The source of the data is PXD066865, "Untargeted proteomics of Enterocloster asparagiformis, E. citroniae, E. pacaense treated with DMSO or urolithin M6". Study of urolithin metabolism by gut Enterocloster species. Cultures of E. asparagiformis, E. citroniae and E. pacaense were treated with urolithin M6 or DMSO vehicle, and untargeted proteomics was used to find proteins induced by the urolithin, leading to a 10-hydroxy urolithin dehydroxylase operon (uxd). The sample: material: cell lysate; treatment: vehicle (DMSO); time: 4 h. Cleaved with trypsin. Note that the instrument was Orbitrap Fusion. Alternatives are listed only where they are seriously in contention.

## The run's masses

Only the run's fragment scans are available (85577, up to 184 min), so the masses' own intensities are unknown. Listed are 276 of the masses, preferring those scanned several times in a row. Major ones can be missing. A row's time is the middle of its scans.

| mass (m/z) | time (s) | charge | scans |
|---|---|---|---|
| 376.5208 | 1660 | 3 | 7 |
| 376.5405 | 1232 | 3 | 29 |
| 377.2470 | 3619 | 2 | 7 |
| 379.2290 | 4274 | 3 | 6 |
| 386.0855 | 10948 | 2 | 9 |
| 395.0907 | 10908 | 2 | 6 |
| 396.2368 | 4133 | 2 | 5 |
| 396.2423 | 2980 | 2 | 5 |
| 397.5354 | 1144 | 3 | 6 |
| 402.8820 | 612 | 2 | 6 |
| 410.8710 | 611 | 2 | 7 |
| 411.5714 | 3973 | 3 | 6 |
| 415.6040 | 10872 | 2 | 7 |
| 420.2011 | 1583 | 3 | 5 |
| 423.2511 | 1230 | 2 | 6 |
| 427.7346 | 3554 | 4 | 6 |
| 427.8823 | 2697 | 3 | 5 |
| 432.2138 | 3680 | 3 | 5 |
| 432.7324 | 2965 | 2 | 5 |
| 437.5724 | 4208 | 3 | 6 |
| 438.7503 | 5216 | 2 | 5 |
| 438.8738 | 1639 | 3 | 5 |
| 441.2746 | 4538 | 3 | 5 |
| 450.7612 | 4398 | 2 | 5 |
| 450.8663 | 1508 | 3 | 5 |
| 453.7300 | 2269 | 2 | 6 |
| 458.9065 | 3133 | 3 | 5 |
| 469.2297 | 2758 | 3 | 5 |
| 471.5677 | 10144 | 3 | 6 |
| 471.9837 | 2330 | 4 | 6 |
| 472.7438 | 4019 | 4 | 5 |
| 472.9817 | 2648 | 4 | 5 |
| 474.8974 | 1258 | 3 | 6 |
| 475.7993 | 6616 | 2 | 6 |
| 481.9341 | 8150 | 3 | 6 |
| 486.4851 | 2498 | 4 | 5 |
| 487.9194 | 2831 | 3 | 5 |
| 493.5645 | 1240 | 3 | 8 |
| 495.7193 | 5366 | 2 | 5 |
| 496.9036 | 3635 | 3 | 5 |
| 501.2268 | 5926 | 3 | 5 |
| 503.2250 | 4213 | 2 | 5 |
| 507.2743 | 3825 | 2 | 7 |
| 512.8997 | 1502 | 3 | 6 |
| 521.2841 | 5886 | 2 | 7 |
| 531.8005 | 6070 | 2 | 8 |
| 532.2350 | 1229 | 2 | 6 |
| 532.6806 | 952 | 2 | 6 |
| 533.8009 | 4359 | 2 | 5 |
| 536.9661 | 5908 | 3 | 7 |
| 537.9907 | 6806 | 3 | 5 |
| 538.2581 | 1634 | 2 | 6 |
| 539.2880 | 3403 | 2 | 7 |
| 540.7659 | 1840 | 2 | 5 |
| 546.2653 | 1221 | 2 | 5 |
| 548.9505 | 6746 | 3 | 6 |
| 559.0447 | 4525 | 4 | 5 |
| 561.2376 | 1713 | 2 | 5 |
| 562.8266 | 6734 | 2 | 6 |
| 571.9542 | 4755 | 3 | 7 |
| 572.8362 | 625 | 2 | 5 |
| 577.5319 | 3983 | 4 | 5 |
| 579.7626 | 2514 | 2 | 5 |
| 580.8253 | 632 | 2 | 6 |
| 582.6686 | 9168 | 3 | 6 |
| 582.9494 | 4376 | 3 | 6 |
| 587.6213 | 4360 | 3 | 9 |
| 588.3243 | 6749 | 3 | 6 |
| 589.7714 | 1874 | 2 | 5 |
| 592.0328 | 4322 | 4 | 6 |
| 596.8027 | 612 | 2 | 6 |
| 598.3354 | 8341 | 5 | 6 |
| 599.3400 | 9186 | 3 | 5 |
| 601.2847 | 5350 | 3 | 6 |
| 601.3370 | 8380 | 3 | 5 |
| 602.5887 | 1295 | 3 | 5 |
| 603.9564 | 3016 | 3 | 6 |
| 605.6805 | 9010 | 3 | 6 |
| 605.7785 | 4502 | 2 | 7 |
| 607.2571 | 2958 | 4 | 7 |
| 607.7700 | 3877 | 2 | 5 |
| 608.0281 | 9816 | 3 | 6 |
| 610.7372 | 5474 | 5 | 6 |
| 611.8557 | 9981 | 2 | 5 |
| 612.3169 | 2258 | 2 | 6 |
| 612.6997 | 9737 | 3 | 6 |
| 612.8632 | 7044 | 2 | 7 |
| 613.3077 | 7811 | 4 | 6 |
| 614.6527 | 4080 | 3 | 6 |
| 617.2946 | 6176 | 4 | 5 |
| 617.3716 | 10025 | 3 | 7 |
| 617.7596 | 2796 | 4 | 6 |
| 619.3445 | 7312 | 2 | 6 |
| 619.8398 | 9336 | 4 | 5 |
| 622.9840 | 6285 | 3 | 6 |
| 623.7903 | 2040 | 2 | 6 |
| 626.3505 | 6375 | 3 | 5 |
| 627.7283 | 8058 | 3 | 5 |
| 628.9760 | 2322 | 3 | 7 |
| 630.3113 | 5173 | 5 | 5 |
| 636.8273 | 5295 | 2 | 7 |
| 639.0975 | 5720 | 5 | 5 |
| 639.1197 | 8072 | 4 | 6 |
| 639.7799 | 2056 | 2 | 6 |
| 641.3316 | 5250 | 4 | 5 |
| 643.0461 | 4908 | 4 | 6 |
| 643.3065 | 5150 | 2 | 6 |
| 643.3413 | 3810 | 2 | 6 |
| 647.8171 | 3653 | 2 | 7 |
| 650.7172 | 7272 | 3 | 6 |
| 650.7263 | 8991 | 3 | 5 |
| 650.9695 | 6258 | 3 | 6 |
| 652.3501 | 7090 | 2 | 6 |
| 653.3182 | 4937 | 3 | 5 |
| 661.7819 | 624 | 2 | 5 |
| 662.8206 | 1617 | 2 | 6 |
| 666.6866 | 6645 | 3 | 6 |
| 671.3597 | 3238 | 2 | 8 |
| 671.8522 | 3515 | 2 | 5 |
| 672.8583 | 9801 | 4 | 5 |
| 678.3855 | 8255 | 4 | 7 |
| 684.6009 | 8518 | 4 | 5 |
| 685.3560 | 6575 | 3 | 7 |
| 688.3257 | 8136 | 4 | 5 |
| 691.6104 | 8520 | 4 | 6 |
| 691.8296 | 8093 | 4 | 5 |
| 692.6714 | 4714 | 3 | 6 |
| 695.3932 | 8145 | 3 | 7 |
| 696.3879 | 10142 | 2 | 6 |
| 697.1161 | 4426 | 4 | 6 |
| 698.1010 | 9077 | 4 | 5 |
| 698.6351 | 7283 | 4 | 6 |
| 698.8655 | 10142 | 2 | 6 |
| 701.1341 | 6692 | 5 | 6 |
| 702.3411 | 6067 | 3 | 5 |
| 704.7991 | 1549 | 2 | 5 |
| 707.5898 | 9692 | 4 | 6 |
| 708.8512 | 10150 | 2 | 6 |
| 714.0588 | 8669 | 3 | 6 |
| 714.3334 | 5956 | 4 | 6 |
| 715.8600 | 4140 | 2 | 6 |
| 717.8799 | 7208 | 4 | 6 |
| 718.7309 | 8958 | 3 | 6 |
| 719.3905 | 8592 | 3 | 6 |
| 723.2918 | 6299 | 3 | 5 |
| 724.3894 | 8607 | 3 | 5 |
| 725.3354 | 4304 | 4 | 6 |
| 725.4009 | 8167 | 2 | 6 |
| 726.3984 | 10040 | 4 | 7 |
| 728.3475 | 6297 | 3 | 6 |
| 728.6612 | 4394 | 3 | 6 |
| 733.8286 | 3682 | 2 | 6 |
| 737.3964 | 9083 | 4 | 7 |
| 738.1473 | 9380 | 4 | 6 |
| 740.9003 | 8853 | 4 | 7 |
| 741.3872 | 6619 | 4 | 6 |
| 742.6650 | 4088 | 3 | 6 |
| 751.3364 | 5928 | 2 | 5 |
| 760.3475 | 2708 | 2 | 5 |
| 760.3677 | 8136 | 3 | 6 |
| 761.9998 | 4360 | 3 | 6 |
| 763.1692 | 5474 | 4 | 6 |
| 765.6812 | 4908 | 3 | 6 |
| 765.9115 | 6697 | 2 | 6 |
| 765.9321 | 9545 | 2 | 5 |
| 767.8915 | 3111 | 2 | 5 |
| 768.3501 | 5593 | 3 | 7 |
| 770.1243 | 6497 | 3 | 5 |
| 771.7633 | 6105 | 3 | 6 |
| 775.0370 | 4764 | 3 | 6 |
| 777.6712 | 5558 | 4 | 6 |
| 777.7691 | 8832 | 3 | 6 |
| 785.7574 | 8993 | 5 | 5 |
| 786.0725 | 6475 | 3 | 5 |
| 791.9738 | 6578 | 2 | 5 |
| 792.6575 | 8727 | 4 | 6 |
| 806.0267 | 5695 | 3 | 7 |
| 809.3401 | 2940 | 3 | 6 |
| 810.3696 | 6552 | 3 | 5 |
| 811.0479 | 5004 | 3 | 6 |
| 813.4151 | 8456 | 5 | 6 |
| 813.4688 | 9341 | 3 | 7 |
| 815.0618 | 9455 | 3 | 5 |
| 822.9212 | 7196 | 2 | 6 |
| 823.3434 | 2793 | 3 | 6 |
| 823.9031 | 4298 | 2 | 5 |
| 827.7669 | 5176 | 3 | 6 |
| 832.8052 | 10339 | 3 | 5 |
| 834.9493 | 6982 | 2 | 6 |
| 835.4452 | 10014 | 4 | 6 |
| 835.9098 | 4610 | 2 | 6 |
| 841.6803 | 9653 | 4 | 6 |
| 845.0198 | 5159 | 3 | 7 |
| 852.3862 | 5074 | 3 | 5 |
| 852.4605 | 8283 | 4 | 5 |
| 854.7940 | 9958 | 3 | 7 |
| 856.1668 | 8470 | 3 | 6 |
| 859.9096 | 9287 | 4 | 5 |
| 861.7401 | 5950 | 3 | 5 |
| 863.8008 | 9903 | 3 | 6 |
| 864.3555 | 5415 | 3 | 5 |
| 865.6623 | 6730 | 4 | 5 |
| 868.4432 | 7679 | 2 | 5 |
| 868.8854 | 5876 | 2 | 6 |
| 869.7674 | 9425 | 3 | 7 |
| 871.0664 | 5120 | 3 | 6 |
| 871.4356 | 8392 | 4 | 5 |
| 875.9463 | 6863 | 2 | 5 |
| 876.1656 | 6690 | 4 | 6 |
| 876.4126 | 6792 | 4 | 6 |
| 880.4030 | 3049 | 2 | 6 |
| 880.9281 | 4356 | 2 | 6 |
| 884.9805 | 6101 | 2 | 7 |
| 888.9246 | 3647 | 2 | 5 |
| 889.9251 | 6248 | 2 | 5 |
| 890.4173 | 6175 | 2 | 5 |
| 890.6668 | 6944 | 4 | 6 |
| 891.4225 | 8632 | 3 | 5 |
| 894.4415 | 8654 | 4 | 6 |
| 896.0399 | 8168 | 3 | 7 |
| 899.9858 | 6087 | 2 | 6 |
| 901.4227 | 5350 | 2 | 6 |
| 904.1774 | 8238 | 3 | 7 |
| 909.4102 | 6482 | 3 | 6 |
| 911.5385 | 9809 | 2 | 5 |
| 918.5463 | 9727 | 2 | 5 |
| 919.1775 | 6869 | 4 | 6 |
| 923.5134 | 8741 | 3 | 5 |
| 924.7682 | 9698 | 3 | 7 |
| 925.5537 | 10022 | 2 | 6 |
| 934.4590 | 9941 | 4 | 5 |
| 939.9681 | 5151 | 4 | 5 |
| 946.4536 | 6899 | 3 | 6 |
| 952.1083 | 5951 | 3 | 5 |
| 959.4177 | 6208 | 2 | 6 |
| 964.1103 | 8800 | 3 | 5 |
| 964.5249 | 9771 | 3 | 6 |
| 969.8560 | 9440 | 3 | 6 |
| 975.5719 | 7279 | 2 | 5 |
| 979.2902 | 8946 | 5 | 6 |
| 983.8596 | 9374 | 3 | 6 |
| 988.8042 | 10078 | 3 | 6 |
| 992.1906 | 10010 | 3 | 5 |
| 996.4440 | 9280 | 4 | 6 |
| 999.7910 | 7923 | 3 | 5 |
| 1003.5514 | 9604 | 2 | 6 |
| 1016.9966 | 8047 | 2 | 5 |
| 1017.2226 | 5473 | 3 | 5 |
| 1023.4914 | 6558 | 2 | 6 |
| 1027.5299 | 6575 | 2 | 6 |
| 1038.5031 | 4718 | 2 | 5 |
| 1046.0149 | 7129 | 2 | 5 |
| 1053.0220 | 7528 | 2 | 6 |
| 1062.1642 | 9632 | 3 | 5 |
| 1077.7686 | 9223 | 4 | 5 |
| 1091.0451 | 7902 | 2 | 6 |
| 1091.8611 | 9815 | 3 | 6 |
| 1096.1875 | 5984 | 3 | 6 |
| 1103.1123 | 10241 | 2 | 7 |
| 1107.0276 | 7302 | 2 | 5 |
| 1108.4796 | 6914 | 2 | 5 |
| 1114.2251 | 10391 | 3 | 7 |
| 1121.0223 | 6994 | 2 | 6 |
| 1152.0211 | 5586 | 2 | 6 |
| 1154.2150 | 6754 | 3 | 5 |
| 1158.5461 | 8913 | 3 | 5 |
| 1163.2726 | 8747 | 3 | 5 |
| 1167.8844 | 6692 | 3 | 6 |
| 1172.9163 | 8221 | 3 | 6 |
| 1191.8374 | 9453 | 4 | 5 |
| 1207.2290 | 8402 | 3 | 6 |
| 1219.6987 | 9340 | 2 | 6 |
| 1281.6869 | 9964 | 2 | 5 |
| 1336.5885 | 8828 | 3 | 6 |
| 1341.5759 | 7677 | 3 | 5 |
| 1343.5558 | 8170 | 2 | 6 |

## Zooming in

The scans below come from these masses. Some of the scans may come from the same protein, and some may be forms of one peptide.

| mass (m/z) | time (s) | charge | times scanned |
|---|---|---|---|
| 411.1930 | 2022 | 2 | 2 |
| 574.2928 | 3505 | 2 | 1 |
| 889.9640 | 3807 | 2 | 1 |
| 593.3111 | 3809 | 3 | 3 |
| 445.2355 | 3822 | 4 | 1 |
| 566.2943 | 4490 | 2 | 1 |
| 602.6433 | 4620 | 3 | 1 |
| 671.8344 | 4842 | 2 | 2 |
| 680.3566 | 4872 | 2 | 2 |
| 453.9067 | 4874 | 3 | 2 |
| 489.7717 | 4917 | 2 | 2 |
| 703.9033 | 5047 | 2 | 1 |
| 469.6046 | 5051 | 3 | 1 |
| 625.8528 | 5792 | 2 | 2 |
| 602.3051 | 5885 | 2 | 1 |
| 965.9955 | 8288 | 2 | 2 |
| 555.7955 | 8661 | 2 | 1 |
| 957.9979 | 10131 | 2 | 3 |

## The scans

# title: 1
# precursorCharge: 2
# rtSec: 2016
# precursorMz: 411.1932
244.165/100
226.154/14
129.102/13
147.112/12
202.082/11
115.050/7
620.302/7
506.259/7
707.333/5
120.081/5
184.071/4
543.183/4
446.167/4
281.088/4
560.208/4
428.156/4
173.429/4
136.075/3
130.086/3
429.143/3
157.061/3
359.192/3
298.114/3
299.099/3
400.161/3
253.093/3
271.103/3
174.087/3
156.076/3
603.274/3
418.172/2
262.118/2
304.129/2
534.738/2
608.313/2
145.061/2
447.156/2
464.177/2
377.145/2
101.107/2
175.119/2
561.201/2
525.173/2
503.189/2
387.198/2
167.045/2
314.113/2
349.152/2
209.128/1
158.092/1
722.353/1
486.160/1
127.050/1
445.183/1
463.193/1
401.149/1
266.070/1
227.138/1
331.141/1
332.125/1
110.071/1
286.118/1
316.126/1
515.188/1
Ranking:
1) GGSNFDPK (prob. 99%)
Assignments:
y2 244.165
y2-H2O 226.154
y1-H2O 129.102
y1 147.112
b3 202.082
b2 115.050
y5 620.302
y4 506.259
y6 707.333
Imm-F 120.081
b3-H2O 184.071
b5-NH3 446.167
b6-H2O 560.208
y1-NH3 130.086
y3 359.192
b4-H2O 298.114
b4-NH3 299.099
a3 174.087
y5-NH3 603.274
NF internal 262.118
GS internal 145.061
SNFD internal 464.177
NFD internal 377.145
Imm-K 101.107
SNF internal 349.152
GS-H2O internal 127.050
b5-H2O 445.183
b5 463.193
y2-NH3 227.138
SNF-H2O internal 331.141
b4 316.126

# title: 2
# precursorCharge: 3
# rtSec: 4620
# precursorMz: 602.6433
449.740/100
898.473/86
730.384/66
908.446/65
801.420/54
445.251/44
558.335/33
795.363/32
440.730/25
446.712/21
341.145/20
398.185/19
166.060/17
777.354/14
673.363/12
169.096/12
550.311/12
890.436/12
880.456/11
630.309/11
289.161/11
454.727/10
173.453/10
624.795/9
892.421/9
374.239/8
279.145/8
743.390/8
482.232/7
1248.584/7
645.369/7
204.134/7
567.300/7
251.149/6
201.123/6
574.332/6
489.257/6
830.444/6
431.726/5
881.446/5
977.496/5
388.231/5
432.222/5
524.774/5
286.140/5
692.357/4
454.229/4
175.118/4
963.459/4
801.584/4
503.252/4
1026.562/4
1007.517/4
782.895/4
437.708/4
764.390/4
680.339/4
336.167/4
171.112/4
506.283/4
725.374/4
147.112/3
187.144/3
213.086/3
Ranking:
1) (+27.99)-HIGKDTDIPAGDIGVGGR (prob. 85%)
2) something else (prob. 15%)
Assignments:
y10++ 449.740
y10 898.473
y8 730.384
b8 908.446
y9 801.420
y5 445.251
y6 558.335
b7 795.363
y10-H2O++ 440.730
PAGD internal 341.145
b7++ 398.185
b1 166.060
b7-H2O 777.354
y7 673.363
PA internal 169.096
b8-H2O 890.436
y10-H2O 880.456
y3 289.161
b8++ 454.727
b12++ 624.795
b2 279.145
b12 1248.584
a2 251.149
y10-NH3 881.446
y4 388.231
GDI internal 286.140
PAGDI internal 454.229
y1 175.118
b9++ 503.252
y16++ 764.390
b6 680.339
b3 336.167
IG internal 171.112
y11++ 506.283

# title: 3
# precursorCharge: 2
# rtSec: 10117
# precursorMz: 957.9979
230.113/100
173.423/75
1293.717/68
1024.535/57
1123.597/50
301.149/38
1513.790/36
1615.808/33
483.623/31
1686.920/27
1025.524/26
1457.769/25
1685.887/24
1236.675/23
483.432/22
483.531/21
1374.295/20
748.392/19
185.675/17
Ranking:
1) TQATGYGLVYILDEMLK (prob. 99%)
Assignments:
b2 230.113
y11 1293.717
y8 1024.535
y9 1123.597
b3 301.149
y13 1513.790
y15 1685.887
y10 1236.675
y6 748.392

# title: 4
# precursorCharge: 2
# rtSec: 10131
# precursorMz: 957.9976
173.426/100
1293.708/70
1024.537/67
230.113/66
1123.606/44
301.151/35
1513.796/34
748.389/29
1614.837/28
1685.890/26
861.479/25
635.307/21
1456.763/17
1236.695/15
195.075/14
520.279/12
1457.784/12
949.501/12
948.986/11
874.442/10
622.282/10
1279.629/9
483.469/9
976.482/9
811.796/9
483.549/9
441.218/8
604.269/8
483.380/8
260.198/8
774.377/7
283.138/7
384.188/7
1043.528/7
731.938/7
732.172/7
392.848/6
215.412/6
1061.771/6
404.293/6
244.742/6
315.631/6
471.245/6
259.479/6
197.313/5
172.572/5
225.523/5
Same precursor as scan 3 and at about the same time. Shared peaks include that scan's b3, y6, y8, y9, y10, y11, y13 and y15.
Ranking:
1) TQATGYGLVYILDEMLK (prob. 99%)
Assignments:
y11 1293.708
y8 1024.537
b2 230.113
y9 1123.606
b3 301.151
y13 1513.796
y6 748.389
y14 1614.837
y15 1685.890
y7 861.479
y5 635.307
y12 1456.763
y10 1236.695
y4 520.279
prec-H2O++ 948.986
b6 622.282
b6-H2O 604.269
y2 260.198
b8-H2O 774.377
b3-H2O 283.138
b4-H2O 384.188
ILDE internal 471.245

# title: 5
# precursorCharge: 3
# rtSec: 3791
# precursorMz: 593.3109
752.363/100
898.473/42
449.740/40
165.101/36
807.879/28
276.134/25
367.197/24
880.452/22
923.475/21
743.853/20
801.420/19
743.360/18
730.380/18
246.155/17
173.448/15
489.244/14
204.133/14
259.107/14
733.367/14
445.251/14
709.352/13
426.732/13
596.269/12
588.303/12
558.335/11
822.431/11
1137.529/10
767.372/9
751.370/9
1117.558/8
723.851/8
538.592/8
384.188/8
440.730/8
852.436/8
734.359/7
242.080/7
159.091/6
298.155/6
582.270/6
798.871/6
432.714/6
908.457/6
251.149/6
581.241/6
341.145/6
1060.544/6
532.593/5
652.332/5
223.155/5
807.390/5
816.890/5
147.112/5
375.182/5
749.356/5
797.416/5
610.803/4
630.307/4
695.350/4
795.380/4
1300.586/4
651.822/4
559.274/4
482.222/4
Against scan 2, this peptide measures about 28.00 Da lighter. The peaks in common include that scan's y5, y6, y8, y9, y10 and y10++. Moved by the same mass, divided by the ion's charge: scan 2's b2 to 251.149, b7 to 767.372, b7++ to 384.188, b8 to 880.452, b8++ to 440.730.
Ranking:
1) HIGKDTDIPAGDIGVGGR (prob. 90%)
Assignments:
y10 898.473
y10++ 449.740
b8 880.452
y9 801.420
y8 730.380
y5 445.251
y6 558.335
b7 767.372
b7++ 384.188
b8++ 440.730
b2 251.149
PAGD internal 341.145
a2 223.155
b7-H2O++ 375.182
b7-H2O 749.356
b12++ 610.803
Another precursor seems to contribute: FQGGSNAGHTIINDYGK, 3+, precursor 593.62. Ions: y1 147.112, y2 204.133, b2 276.134, y3 367.197, y4 482.222, y5 596.269, y6 709.352, y7 822.431, y9 1060.544, y10 1117.558

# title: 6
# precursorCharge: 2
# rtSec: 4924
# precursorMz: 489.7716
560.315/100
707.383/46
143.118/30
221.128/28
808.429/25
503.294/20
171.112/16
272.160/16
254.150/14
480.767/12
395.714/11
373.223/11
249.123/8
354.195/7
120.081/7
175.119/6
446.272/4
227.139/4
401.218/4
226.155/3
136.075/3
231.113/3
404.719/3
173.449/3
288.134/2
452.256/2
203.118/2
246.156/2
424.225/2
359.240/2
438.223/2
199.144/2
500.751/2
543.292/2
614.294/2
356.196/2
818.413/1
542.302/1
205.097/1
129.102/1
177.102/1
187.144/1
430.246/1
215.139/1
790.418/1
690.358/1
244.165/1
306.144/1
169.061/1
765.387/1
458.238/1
Ranking:
1) GLTFGGSLAR (prob. 99%)
Assignments:
y6 560.315
y7 707.383
a2 143.118
TF-CO internal 221.128
y8 808.429
y5 503.294
b2 171.112
b3 272.160
b3-H2O 254.150
prec-H2O++ 480.767
y8-H2O++ 395.714
TF internal 249.123
y7++ 354.195
Imm-F 120.081
y1 175.119
y4 446.272
b4-H2O 401.218
TF-H2O internal 231.113
y8++ 404.719
TFG-H2O internal 288.134
y9-H2O++ 452.256
y2 246.156
y3 359.240
y6-NH3 543.292
y6-H2O 542.302
FG internal 205.097
FG-CO internal 177.102
LT-CO internal 187.144
LT internal 215.139
y8-H2O 790.418
y7-NH3 690.358
a3 244.165
TFG internal 306.144
b5-H2O 458.238

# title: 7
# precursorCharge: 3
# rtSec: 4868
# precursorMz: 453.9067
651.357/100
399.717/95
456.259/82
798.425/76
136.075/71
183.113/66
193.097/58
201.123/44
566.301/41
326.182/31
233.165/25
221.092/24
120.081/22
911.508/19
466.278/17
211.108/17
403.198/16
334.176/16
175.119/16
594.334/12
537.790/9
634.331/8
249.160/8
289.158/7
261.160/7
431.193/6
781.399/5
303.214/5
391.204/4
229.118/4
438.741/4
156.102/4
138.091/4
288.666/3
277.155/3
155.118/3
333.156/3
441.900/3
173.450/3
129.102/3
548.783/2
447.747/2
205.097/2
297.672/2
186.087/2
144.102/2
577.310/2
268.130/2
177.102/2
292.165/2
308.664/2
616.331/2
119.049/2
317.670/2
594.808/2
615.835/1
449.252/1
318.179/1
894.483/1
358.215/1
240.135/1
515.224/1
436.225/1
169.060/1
Ranking:
1) EVGYLFGQYKR (prob. 99%)
Assignments:
y5 651.357
y6++ 399.717
y7++ 456.259
y6 798.425
Imm-Y 136.075
GY-CO internal 193.097
a2 201.123
y9++ 566.301
y5++ 326.182
LF-CO internal 233.165
GY internal 221.092
Imm-F 120.081
y7 911.508
y3 466.278
b2-H2O 211.108
GYL internal 334.176
y1 175.119
y4 594.334
y8++ 537.790
y5-NH3 634.331
YL-CO internal 249.160
y4-NH3++ 289.158
LF internal 261.160
b4-H2O 431.193
y6-NH3 781.399
y2 303.214
y6-NH3++ 391.204
b2 229.118
YL internal 277.155
FGQ internal 333.156
y7-NH3++ 447.747
FG internal 205.097
y4++ 297.672
GQ internal 186.087
y4-NH3 577.310
b3-H2O 268.130
FG-CO internal 177.102
YK internal 292.165
y10++ M+1 616.331
y5-NH3++ 317.670
y10++ 615.835
y3-NH3 449.252
LFG internal 318.179
y7-NH3 894.483

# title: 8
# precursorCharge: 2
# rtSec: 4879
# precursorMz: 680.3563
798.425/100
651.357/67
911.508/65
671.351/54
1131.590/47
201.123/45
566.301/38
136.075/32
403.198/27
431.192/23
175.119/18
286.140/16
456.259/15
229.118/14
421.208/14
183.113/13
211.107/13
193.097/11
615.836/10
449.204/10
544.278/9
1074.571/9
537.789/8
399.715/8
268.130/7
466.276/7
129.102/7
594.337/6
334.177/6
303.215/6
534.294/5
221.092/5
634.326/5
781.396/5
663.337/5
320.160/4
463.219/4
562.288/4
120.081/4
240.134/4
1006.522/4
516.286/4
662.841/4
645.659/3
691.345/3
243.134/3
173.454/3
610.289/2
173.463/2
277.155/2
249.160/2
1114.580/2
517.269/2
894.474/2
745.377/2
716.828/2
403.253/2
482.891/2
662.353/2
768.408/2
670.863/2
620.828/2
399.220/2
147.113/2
The same neutral mass as scan 7, at another charge and at about the same time. Shared peaks include that scan's y5, y6, y6++, y7, y7++, y8++, y9++ and y10++.
Ranking:
1) EVGYLFGQYKR (prob. 99%)
Assignments:
y6 798.425
y5 651.357
y7 911.508
prec-H2O++ 671.351
y9 1131.590
a2 201.123
y9++ 566.301
Imm-Y 136.075
b4-H2O 431.192
y1 175.119
b3 286.140
y7++ 456.259
b2 229.118
a4 421.208
b2-H2O 211.107
GY-CO internal 193.097
y10++ 615.836
b4 449.204
b5-H2O 544.278
y8 1074.571
y8++ 537.789
y6++ 399.715
b3-H2O 268.130
y3 466.276
y4 594.337
GYL internal 334.177
y2 303.215
a5 534.294
GY internal 221.092
y5-NH3 634.326
y6-NH3 781.396
VGY internal 320.160
b5 562.288
Imm-F 120.081
b6-H2O 691.345
YL internal 277.155
YL-CO internal 249.160

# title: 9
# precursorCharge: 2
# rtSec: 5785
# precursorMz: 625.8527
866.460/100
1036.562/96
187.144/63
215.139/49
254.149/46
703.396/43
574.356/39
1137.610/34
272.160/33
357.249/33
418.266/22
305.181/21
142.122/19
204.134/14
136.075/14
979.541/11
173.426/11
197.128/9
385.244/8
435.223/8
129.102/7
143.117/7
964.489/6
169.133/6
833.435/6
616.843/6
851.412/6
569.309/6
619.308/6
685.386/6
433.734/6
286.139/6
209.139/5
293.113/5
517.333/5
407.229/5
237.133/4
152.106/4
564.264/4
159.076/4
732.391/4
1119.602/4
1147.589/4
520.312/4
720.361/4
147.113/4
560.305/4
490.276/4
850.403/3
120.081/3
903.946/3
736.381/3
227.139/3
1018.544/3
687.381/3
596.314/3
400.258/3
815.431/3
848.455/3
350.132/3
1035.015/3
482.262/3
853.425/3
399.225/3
Ranking:
1) ITGLYEGVLTGK (prob. 99%)
Assignments:
y8 866.460
y10 1036.562
a2 187.144
b2 215.139
b3-H2O 254.149
y7 703.396
y6 574.356
y11 1137.610
b3 272.160
a4 357.249
y4 418.266
y3 305.181
y2 204.134
Imm-Y 136.075
y9 979.541
b2-H2O 197.128
b4 385.244
TGLY internal 435.223
y1-H2O 129.102
b8 833.435
prec-H2O++ 616.843
y11++ 569.309
y7-H2O 685.386
y8++ 433.734
EGV internal 286.139
YE internal 293.113
y5 517.333
TG internal 159.076
y11-H2O 1119.602
y1 147.113
y11-H2O++ 560.305
y9++ 490.276
y10-H2O 1018.544
y4-H2O 400.258
b8-H2O 815.431
y8-H2O 848.455
YEG internal 350.132
EGVL internal 399.225

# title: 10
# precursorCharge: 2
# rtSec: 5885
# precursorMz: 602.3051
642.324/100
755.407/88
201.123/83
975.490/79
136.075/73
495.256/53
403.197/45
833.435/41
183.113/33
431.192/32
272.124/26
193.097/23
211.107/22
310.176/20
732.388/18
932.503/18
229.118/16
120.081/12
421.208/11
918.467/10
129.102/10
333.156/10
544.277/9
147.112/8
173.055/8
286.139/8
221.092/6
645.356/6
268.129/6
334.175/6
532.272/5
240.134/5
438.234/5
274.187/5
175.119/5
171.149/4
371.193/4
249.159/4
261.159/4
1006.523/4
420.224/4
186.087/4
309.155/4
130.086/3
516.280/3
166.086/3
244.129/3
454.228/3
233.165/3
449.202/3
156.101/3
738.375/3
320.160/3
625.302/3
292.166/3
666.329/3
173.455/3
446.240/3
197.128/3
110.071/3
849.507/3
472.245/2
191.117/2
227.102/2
Relative to scan 8, the neutral mass is about 156.10 Da lighter. The peaks in common include that scan's b2, b3 and b4. Shifted by that mass: that scan's y2 to 147.112 (y1 here), y3 to 310.176 (y2 here), y4 to 438.234 (y3 here), y5 to 495.256 (y4 here), y6 to 642.324 (y5 here).
Ranking:
1) EVGYLFGQYK (prob. 99%)
Assignments:
y5 642.324
y6 755.407
a2 201.123
y8 975.490
Imm-Y 136.075
y4 495.256
b4-H2O 431.192
GY-CO internal 193.097
b2-H2O 211.107
y2 310.176
b2 229.118
Imm-F 120.081
y3-NH3 421.208
y7 918.467
y1-H2O 129.102
FGQ internal 333.156
b5-H2O 544.277
y1 147.112
b3 286.139
GY internal 221.092
b3-H2O 268.129
GYL internal 334.175
y3 438.234
LF internal 261.159
y3-H2O 420.224
GQ internal 186.087
y1-NH3 130.086
LF-CO internal 233.165
b4 449.202
y6-NH3 738.375
VGY internal 320.160
y5-NH3 625.302
y2-H2O 292.166
LFGQ internal 446.240

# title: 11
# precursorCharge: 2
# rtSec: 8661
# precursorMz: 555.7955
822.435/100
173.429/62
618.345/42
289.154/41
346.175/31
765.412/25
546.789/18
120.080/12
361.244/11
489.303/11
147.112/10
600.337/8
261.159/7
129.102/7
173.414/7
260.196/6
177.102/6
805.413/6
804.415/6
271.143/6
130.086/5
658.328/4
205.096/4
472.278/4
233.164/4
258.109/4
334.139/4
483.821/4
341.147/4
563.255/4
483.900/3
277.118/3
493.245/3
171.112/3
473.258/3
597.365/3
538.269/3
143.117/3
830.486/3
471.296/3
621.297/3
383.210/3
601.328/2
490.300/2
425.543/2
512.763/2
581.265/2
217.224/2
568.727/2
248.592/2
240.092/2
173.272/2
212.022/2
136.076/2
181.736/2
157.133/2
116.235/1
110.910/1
Ranking:
1) (+27.99)-FLGFEQTLK (prob. 80%)
2) something else (prob. 20%)
Assignments:
y7 822.435
y5 618.345
b2 289.154
b3 346.175
y6 765.412
prec-H2O++ 546.789
Imm-F 120.080
y3 361.244
y4 489.303
y1 147.112
y5-H2O 600.337
a2 261.159
y1-H2O 129.102
y2 260.196
GF-CO internal 177.102
y7-NH3 805.413
y7-H2O 804.415
b2-H2O 271.143
y1-NH3 130.086
GF internal 205.096
y4-NH3 472.278
EQ internal 258.109
GFE internal 334.139
FE internal 277.118
b4 493.245
LG internal 171.112
LG-CO internal 143.117
y4-H2O 471.296
y6++ 383.210

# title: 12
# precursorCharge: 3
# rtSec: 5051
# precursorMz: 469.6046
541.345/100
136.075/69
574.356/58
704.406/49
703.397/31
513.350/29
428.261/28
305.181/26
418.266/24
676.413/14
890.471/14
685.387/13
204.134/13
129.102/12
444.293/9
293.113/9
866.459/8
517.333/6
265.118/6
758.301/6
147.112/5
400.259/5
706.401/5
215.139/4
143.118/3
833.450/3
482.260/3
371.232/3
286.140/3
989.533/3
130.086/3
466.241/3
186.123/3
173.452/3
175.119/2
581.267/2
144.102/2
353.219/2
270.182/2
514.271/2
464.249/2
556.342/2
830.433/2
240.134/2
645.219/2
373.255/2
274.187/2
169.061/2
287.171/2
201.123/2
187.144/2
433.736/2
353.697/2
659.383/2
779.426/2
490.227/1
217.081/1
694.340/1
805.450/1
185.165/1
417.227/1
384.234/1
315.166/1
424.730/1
Compared with scan 9, this peptide measures about 156.10 Da heavier. The peaks in common include that scan's y2, y3, y4, y5, y6, y7, y8 and y8++. Moved by the same mass: scan 9's b3 to 428.261 (b4 here), b4 to 541.345 (b5 here), b8 to 989.533 (b9 here).
Ranking:
1) RITGLYEGVLTGK (prob. 99%)
Assignments:
b5 541.345
Imm-Y 136.075
y6 574.356
b6 704.406
y7 703.397
a5 513.350
b4 428.261
y3 305.181
y4 418.266
a6 676.413
b8 890.471
y7-H2O 685.387
y2 204.134
y1-H2O 129.102
YE internal 293.113
y8 866.459
y5 517.333
YE-CO internal 265.118
y1 147.112
y4-H2O 400.259
IT internal 215.139
b7 833.450
EGV internal 286.140
b9 989.533
y1-NH3 130.086
b3++ 186.123
GVL internal 270.182
y6-H2O 556.342
y3-H2O 287.171
y4-NH3++ 201.123
IT-CO internal 187.144
y8++ 433.736
a7 805.450
b7++ 417.227
y8-H2O++ 424.730

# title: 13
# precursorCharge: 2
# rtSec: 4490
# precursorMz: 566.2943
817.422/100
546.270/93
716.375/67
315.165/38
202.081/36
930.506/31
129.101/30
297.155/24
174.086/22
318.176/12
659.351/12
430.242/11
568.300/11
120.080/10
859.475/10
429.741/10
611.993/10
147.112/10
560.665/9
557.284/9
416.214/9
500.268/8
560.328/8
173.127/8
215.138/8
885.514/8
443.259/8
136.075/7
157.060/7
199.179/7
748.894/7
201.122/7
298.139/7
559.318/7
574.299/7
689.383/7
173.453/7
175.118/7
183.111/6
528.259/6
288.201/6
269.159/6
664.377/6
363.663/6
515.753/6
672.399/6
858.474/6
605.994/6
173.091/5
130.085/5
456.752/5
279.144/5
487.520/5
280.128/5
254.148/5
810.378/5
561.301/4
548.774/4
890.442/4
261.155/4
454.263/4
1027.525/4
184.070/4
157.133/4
Ranking:
1) NSLTGLPMGGGK (prob. 99%)
Assignments:
y9 817.422
y6 546.270
y8 716.375
b3 315.165
b2 202.081
y10 930.506
y1-H2O 129.101
b3-H2O 297.155
a2 174.086
y4 318.176
y7 659.351
y1 147.112
prec-H2O++ 557.284
b4 416.214
y11-H2O++ 500.268
SL-CO internal 173.127
LT internal 215.138
SL internal 201.122
b3-NH3 298.139
SL-H2O internal 183.111
y1-NH3 130.085
y10-H2O++ 456.752
y3 261.155
b2-H2O 184.070

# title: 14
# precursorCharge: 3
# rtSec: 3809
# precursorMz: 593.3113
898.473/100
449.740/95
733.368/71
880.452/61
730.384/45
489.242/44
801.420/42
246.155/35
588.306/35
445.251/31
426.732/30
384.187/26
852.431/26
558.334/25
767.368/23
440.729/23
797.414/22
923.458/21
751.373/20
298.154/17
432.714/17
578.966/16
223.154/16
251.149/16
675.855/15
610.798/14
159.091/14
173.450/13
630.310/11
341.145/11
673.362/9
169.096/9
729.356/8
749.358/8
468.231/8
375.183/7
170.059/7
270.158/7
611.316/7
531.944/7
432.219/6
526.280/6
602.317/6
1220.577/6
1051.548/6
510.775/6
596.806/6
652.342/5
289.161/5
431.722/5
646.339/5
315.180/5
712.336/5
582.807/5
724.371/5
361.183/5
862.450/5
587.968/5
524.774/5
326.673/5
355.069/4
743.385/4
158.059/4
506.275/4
Same precursor as scan 5 and at about the same time. Shared peaks include that scan's b8++, b12++, y5, y6, y8, y9, y10 and y10++.
Ranking:
1) HIGKDTDIPAGDIGVGGR (prob. 99%)
Assignments:
y10 898.473
y10++ 449.740
b8 880.452
y8 730.384
y9 801.420
y5 445.251
b7++ 384.187
y6 558.334
b7 767.368
b8++ 440.729
a2 223.154
b2 251.149
b12++ 610.798
PAGD internal 341.145
y7 673.362
PA internal 169.096
b7-H2O 749.358
b7-H2O++ 375.183
b8-NH3++ 432.219
b6 652.342
y3 289.161
b8-H2O++ 431.722
b10++ 524.774
b6++ 326.673
Another precursor seems to contribute: WKDEGIKATYVGADAR, 3+, precursor 593.97. Ions: y2 246.155, b2 315.180, y3 361.183, y5 489.242, y6 588.306, b6 729.356, y7 751.373, y9 923.458, y10 1051.548

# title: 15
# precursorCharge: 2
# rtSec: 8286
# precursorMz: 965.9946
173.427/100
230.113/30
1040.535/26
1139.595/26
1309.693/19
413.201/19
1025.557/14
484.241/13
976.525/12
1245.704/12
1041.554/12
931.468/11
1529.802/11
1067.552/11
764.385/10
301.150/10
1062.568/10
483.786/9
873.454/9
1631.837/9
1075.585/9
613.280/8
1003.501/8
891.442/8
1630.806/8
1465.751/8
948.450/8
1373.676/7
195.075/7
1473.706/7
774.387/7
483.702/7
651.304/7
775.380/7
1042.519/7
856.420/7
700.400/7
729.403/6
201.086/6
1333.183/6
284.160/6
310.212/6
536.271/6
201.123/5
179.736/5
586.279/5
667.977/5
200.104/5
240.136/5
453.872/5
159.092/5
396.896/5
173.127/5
Against scan 3, this peptide measures about 15.99 Da heavier. Recurring here: scan 3's b2 and b3. Shifted by that mass: scan 3's y6 to 764.385, y8 to 1040.535, y9 to 1139.595, y11 to 1309.693, y13 to 1529.802.
Ranking:
1) TQATGYGLVYILDEM(+15.99)LK (prob. 99%)
Assignments:
b2 230.113
y8 1040.535
y9 1139.595
y11 1309.693
y11-CH4SO 1245.704
y13 1529.802
y6 764.385
b3 301.150
b9-H2O 873.454
b9 891.442
b8-H2O 774.387
y5 651.304
y4 536.271

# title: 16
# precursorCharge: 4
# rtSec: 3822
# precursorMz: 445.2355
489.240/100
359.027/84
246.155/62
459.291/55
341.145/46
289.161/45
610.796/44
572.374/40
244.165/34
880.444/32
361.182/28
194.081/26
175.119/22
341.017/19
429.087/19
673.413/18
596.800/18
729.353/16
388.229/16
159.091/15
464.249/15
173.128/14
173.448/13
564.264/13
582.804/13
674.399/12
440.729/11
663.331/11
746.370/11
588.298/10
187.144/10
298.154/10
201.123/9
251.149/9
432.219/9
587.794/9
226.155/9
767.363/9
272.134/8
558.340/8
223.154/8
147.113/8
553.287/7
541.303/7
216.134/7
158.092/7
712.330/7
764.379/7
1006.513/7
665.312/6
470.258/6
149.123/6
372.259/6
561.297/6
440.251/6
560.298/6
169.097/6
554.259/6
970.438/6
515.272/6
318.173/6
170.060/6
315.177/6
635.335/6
Same neutral mass as scan 14, in a different charge state and at about the same time. The peaks in common include that scan's b2, b7, b8, b8++, b12++ and y3.
Ranking:
1) HIGKDTDIPAGDIGVGGR (prob. 90%)
Assignments:
PAGD internal 341.145
y3 289.161
b12++ 610.796
b8 880.444
y1 175.119
y4 388.229
b8++ 440.729
b2 251.149
b8-NH3++ 432.219
b7 767.363
y3-NH3 272.134
a2 223.154
b11++ 553.287
y6-NH3 541.303
y1-NH3 158.092

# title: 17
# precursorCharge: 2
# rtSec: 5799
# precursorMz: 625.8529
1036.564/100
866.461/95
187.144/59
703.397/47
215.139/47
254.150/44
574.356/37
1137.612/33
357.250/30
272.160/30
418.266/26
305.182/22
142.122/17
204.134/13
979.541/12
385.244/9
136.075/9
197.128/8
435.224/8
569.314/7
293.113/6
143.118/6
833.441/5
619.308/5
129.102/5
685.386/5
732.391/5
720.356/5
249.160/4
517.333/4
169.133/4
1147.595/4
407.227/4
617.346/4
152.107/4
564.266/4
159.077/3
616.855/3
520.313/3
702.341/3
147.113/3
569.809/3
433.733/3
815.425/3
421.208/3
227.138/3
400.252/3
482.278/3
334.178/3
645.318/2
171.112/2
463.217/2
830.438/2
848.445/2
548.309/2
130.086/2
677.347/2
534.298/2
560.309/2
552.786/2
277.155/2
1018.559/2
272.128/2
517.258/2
Same precursor as scan 9 and at about the same time. Recurring here: scan 9's y6, y7, y8, y8++, y9, y10, y11 and y11++.
Ranking:
1) ITGLYEGVLTGK (prob. 99%)
Assignments:
y10 1036.564
y8 866.461
a2 187.144
y7 703.397
b2 215.139
b3-H2O 254.150
y6 574.356
y11 1137.612
a4 357.250
b3 272.160
y4 418.266
y3 305.182
y2 204.134
y9 979.541
b4 385.244
Imm-Y 136.075
b2-H2O 197.128
TGLY internal 435.224
y11++ 569.314
YE internal 293.113
GL-CO internal 143.118
b8 833.441
y1-H2O 129.102
y7-H2O 685.386
LY-CO internal 249.160
y5 517.333
prec-NH3++ 617.346
TG internal 159.077
a5 520.313
y1 147.113
y8++ 433.733
b8-H2O 815.425
y4-H2O 400.252
GLY internal 334.178
GL internal 171.112
GLYE internal 463.217
y8-H2O 848.445
b5 548.309
y1-NH3 130.086
b6 677.347
y11-H2O++ 560.309
LY internal 277.155
y10-H2O 1018.559

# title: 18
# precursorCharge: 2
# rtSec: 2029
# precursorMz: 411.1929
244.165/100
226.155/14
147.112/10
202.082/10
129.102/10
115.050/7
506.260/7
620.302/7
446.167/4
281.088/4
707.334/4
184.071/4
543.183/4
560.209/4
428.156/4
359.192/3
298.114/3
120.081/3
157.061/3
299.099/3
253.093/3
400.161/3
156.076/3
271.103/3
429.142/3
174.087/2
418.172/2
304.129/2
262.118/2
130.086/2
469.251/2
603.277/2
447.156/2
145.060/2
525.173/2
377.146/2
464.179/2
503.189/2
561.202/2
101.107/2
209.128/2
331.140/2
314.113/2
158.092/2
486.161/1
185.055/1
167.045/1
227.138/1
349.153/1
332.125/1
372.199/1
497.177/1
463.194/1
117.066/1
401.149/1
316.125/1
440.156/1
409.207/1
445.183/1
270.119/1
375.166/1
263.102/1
Same precursor as scan 1 and at about the same time. Shared peaks include that scan's b4, b5, y1, y2, y3, y4, y5 and y6.
Ranking:
1) GGSNFDPK (prob. 99%)
Assignments:
y2 244.165
y2-H2O 226.155
y1 147.112
b3 202.082
y1-H2O 129.102
b2 115.050
y4 506.260
y5 620.302
b5-NH3 446.167
y6 707.334
b3-H2O 184.071
b6-H2O 560.209
y3 359.192
b4-H2O 298.114
Imm-F 120.081
b4-NH3 299.099
a3 174.087
NF internal 262.118
y1-NH3 130.086
y5-NH3 603.277
GS internal 145.060
NFD internal 377.146
SNFD internal 464.179
Imm-K 101.107
SNF-H2O internal 331.140
y2-NH3 227.138
SNF internal 349.153
b5 463.194
GS-CO internal 117.066
b4 316.125
b5-H2O 445.183
FD internal 263.102

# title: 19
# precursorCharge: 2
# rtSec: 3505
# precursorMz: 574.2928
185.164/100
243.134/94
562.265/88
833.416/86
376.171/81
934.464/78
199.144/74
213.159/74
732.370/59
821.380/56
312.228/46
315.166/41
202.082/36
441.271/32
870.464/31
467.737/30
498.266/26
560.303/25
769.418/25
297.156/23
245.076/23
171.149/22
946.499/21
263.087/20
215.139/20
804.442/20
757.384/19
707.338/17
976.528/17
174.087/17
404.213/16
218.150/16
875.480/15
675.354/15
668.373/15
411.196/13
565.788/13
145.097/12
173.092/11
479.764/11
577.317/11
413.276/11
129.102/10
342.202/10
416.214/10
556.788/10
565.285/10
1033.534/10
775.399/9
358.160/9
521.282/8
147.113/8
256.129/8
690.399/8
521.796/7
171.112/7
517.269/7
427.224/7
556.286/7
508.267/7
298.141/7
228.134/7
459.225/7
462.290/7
Relative to scan 13, the neutral mass is about 16.00 Da heavier. The peaks in common include scan 13's b2, b3, b4 and y1. Moved by the same mass: that scan's y6 to 562.265, y7 to 675.354, y8 to 732.370, y9 to 833.416, y10 to 946.499.
Ranking:
1) NSLTGLPM(+15.99)GGGK (prob. 99%)
Assignments:
y6 562.265
y9 833.416
y8 732.370
b3 315.166
b2 202.082
y6-CH4SO 498.266
y9-CH4SO 769.418
b3-H2O 297.156
y10 946.499
a2 174.087
y7 675.354
y8-CH4SO 668.373
prec-H2O++ M+1 565.788
y1-H2O 129.102
b4 416.214
prec-H2O++ 565.285
y11 1033.534
y1 147.113
y11++ 517.269
y11-H2O++ 508.267
b3-NH3 298.141

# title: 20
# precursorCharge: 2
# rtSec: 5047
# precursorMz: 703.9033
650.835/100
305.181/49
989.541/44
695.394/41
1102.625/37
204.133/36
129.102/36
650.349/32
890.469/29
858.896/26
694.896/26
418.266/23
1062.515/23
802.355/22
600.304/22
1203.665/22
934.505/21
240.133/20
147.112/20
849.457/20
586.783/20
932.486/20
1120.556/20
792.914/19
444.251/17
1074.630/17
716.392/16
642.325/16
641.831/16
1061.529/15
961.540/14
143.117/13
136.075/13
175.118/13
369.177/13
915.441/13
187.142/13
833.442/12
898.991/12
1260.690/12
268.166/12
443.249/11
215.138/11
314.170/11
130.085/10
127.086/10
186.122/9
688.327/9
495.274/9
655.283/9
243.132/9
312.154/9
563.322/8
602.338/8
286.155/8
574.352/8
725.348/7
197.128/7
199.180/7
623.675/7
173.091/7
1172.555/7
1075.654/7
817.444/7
Same neutral mass as scan 12, at another charge and at about the same time. Shared peaks include scan 12's b7, b8, b9, y1, y2, y3, y4 and y6.
Ranking:
1) RITGLYEGVLTGK (prob. 99%)
Assignments:
y3 305.181
b9 989.541
prec-NH3++ 695.394
b10 1102.625
y2 204.133
y1-H2O 129.102
b8 890.469
prec-H2O++ 694.896
y4 418.266
b11 1203.665
y1 147.112
a10 1074.630
y9-H2O 961.540
Imm-Y 136.075
b7 833.442
b12 1260.690
y1-NH3 130.085
y2-H2O 186.122
b9++ 495.274
b11++ 602.338
y6 574.352

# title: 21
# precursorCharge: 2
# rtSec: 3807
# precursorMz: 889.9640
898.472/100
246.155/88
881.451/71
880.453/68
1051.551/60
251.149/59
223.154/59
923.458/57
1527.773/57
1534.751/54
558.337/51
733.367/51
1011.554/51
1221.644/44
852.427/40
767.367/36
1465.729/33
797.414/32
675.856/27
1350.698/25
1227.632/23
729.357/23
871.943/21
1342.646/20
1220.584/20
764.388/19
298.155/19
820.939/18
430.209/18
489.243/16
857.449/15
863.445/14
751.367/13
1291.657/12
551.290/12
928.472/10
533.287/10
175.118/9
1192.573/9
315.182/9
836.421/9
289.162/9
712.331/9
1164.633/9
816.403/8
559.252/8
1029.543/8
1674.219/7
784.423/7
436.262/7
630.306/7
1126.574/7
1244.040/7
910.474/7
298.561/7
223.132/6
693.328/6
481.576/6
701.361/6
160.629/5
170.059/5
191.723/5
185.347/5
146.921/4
Ranking:
1) HIGKDTDIPAGDIGVGGR at M+1 (prob. 99%)
Assignments:
y10 898.472
y10-NH3 881.451
b8 880.453
b2 251.149
a2 223.154
y16 1527.773
y6 558.337
y11 1011.554
b7 767.367
y13 1227.632
y14 1342.646
b12 1220.584
y16++ 764.388
y17++ 820.939
b5 551.290
b5-H2O 533.287
y1 175.118
y3 289.162
b4 436.262
y12 1126.574

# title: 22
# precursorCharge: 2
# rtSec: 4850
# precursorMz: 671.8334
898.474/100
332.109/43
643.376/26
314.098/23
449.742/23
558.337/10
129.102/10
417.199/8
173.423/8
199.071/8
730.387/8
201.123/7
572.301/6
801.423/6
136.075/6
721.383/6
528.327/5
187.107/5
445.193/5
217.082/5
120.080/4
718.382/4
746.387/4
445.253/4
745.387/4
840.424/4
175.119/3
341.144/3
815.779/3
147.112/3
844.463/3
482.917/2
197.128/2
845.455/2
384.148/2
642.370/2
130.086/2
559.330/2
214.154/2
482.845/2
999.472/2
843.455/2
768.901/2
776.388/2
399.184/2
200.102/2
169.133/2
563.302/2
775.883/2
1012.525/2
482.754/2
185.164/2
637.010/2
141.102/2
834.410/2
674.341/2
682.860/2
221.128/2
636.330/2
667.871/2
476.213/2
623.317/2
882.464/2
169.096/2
Against scan 5, this peptide measures about 435.26 Da lighter. Shared peaks include that scan's y5, y6, y8, y9, y10 and y10++. Moved by the same mass: scan 5's b7 to 332.109 (b3 here), b8 to 445.193 (b4 here).
Ranking:
1) DTDIPAGDIGVGGR (prob. 99%)
Assignments:
y10 898.474
b3 332.109
b3-H2O 314.098
y10++ 449.742
y6 558.337
a4 417.199
b2-H2O 199.071
y8 730.387
y9 801.423
b4 445.193
b2 217.082
y5 445.253
y1 175.119
PAGD internal 341.144
PA-CO internal 141.102
PA internal 169.096

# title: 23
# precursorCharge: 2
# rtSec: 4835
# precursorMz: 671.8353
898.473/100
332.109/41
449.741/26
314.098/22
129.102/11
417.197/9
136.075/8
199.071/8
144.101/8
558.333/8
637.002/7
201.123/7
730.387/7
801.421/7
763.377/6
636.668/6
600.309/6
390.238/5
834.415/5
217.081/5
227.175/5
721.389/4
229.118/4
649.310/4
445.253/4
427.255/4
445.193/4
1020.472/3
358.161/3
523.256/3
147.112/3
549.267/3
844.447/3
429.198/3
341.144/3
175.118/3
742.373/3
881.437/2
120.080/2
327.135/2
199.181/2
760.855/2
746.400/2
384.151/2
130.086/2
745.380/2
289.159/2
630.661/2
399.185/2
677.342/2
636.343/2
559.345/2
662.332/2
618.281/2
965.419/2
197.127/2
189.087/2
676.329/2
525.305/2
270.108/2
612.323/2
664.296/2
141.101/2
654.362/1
Same precursor as scan 22 and at about the same time. The peaks in common include scan 22's b4, y1, y5, y6, y8, y9, y10 and y10++.
Ranking:
1) DTDIPAGDIGVGGR (prob. 99%)
Assignments:
y10 898.473
b3 332.109
y10++ 449.741
b3-H2O 314.098
a4 417.197
b2-H2O 199.071
y6 558.333
DI-CO internal 201.123
y8 730.387
y9 801.421
b2 217.081
DI internal 229.118
y5 445.253
b4 445.193
PAGD internal 341.144
y1 175.118
y10-NH3 881.437
y3 289.159
a2 189.087

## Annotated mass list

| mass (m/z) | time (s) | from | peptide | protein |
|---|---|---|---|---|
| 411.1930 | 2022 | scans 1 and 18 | GGSNFDPK | Glutamate dehydrogenase (A0A3E2V723) |
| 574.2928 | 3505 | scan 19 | NSLTGLPM(+15.99)GGGK | Glutamate dehydrogenase (A0A3E2V723) |
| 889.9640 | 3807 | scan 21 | HIGKDTDIPAGDIGVGGR at M+1 | Glutamate dehydrogenase (A0A3E2V723) |
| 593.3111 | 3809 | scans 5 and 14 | HIGKDTDIPAGDIGVGGR | Glutamate dehydrogenase (A0A3E2V723) |
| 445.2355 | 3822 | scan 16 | HIGKDTDIPAGDIGVGGR | Glutamate dehydrogenase (A0A3E2V723) |
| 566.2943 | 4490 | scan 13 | NSLTGLPMGGGK | Glutamate dehydrogenase (A0A3E2V723) |
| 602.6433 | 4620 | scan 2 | (+27.99)-HIGKDTDIPAGDIGVGGR | Glutamate dehydrogenase (A0A3E2V723) |
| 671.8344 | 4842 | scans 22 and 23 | DTDIPAGDIGVGGR | Glutamate dehydrogenase (A0A3E2V723) |
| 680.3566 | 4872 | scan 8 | EVGYLFGQYKR | Glutamate dehydrogenase (A0A3E2V723) |
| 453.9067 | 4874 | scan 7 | EVGYLFGQYKR | Glutamate dehydrogenase (A0A3E2V723) |
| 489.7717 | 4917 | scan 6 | GLTFGGSLAR | Glutamate dehydrogenase (A0A3E2V723) |
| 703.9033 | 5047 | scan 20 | RITGLYEGVLTGK | Glutamate dehydrogenase (A0A3E2V723) |
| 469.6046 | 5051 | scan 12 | RITGLYEGVLTGK | Glutamate dehydrogenase (A0A3E2V723) |
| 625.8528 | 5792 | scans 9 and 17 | ITGLYEGVLTGK | Glutamate dehydrogenase (A0A3E2V723) |
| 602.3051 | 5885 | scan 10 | EVGYLFGQYK | Glutamate dehydrogenase (A0A3E2V723) |
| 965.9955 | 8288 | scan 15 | TQATGYGLVYILDEM(+15.99)LK | Glutamate dehydrogenase (A0A3E2V723) |
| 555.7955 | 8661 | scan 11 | (+27.99)-FLGFEQTLK (uncertain) | Glutamate dehydrogenase (A0A3E2V723), if the peptide is right |
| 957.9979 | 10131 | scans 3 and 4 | TQATGYGLVYILDEMLK | Glutamate dehydrogenase (A0A3E2V723) |

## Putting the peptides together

- Scans 1, 2, 3, 4, 5, 6, 7, 8, 9, 10, 12, 13, 14, 15, 16, 17, 18, 19, 20, 21, 22 and 23: 10 peptides of Glutamate dehydrogenase (ABID13_005335, A0A3E2V723, Enterocloster citroniae). These scans cover residues 115-134 and 155-222 of its 444 residues. Scan 11 may belong here too.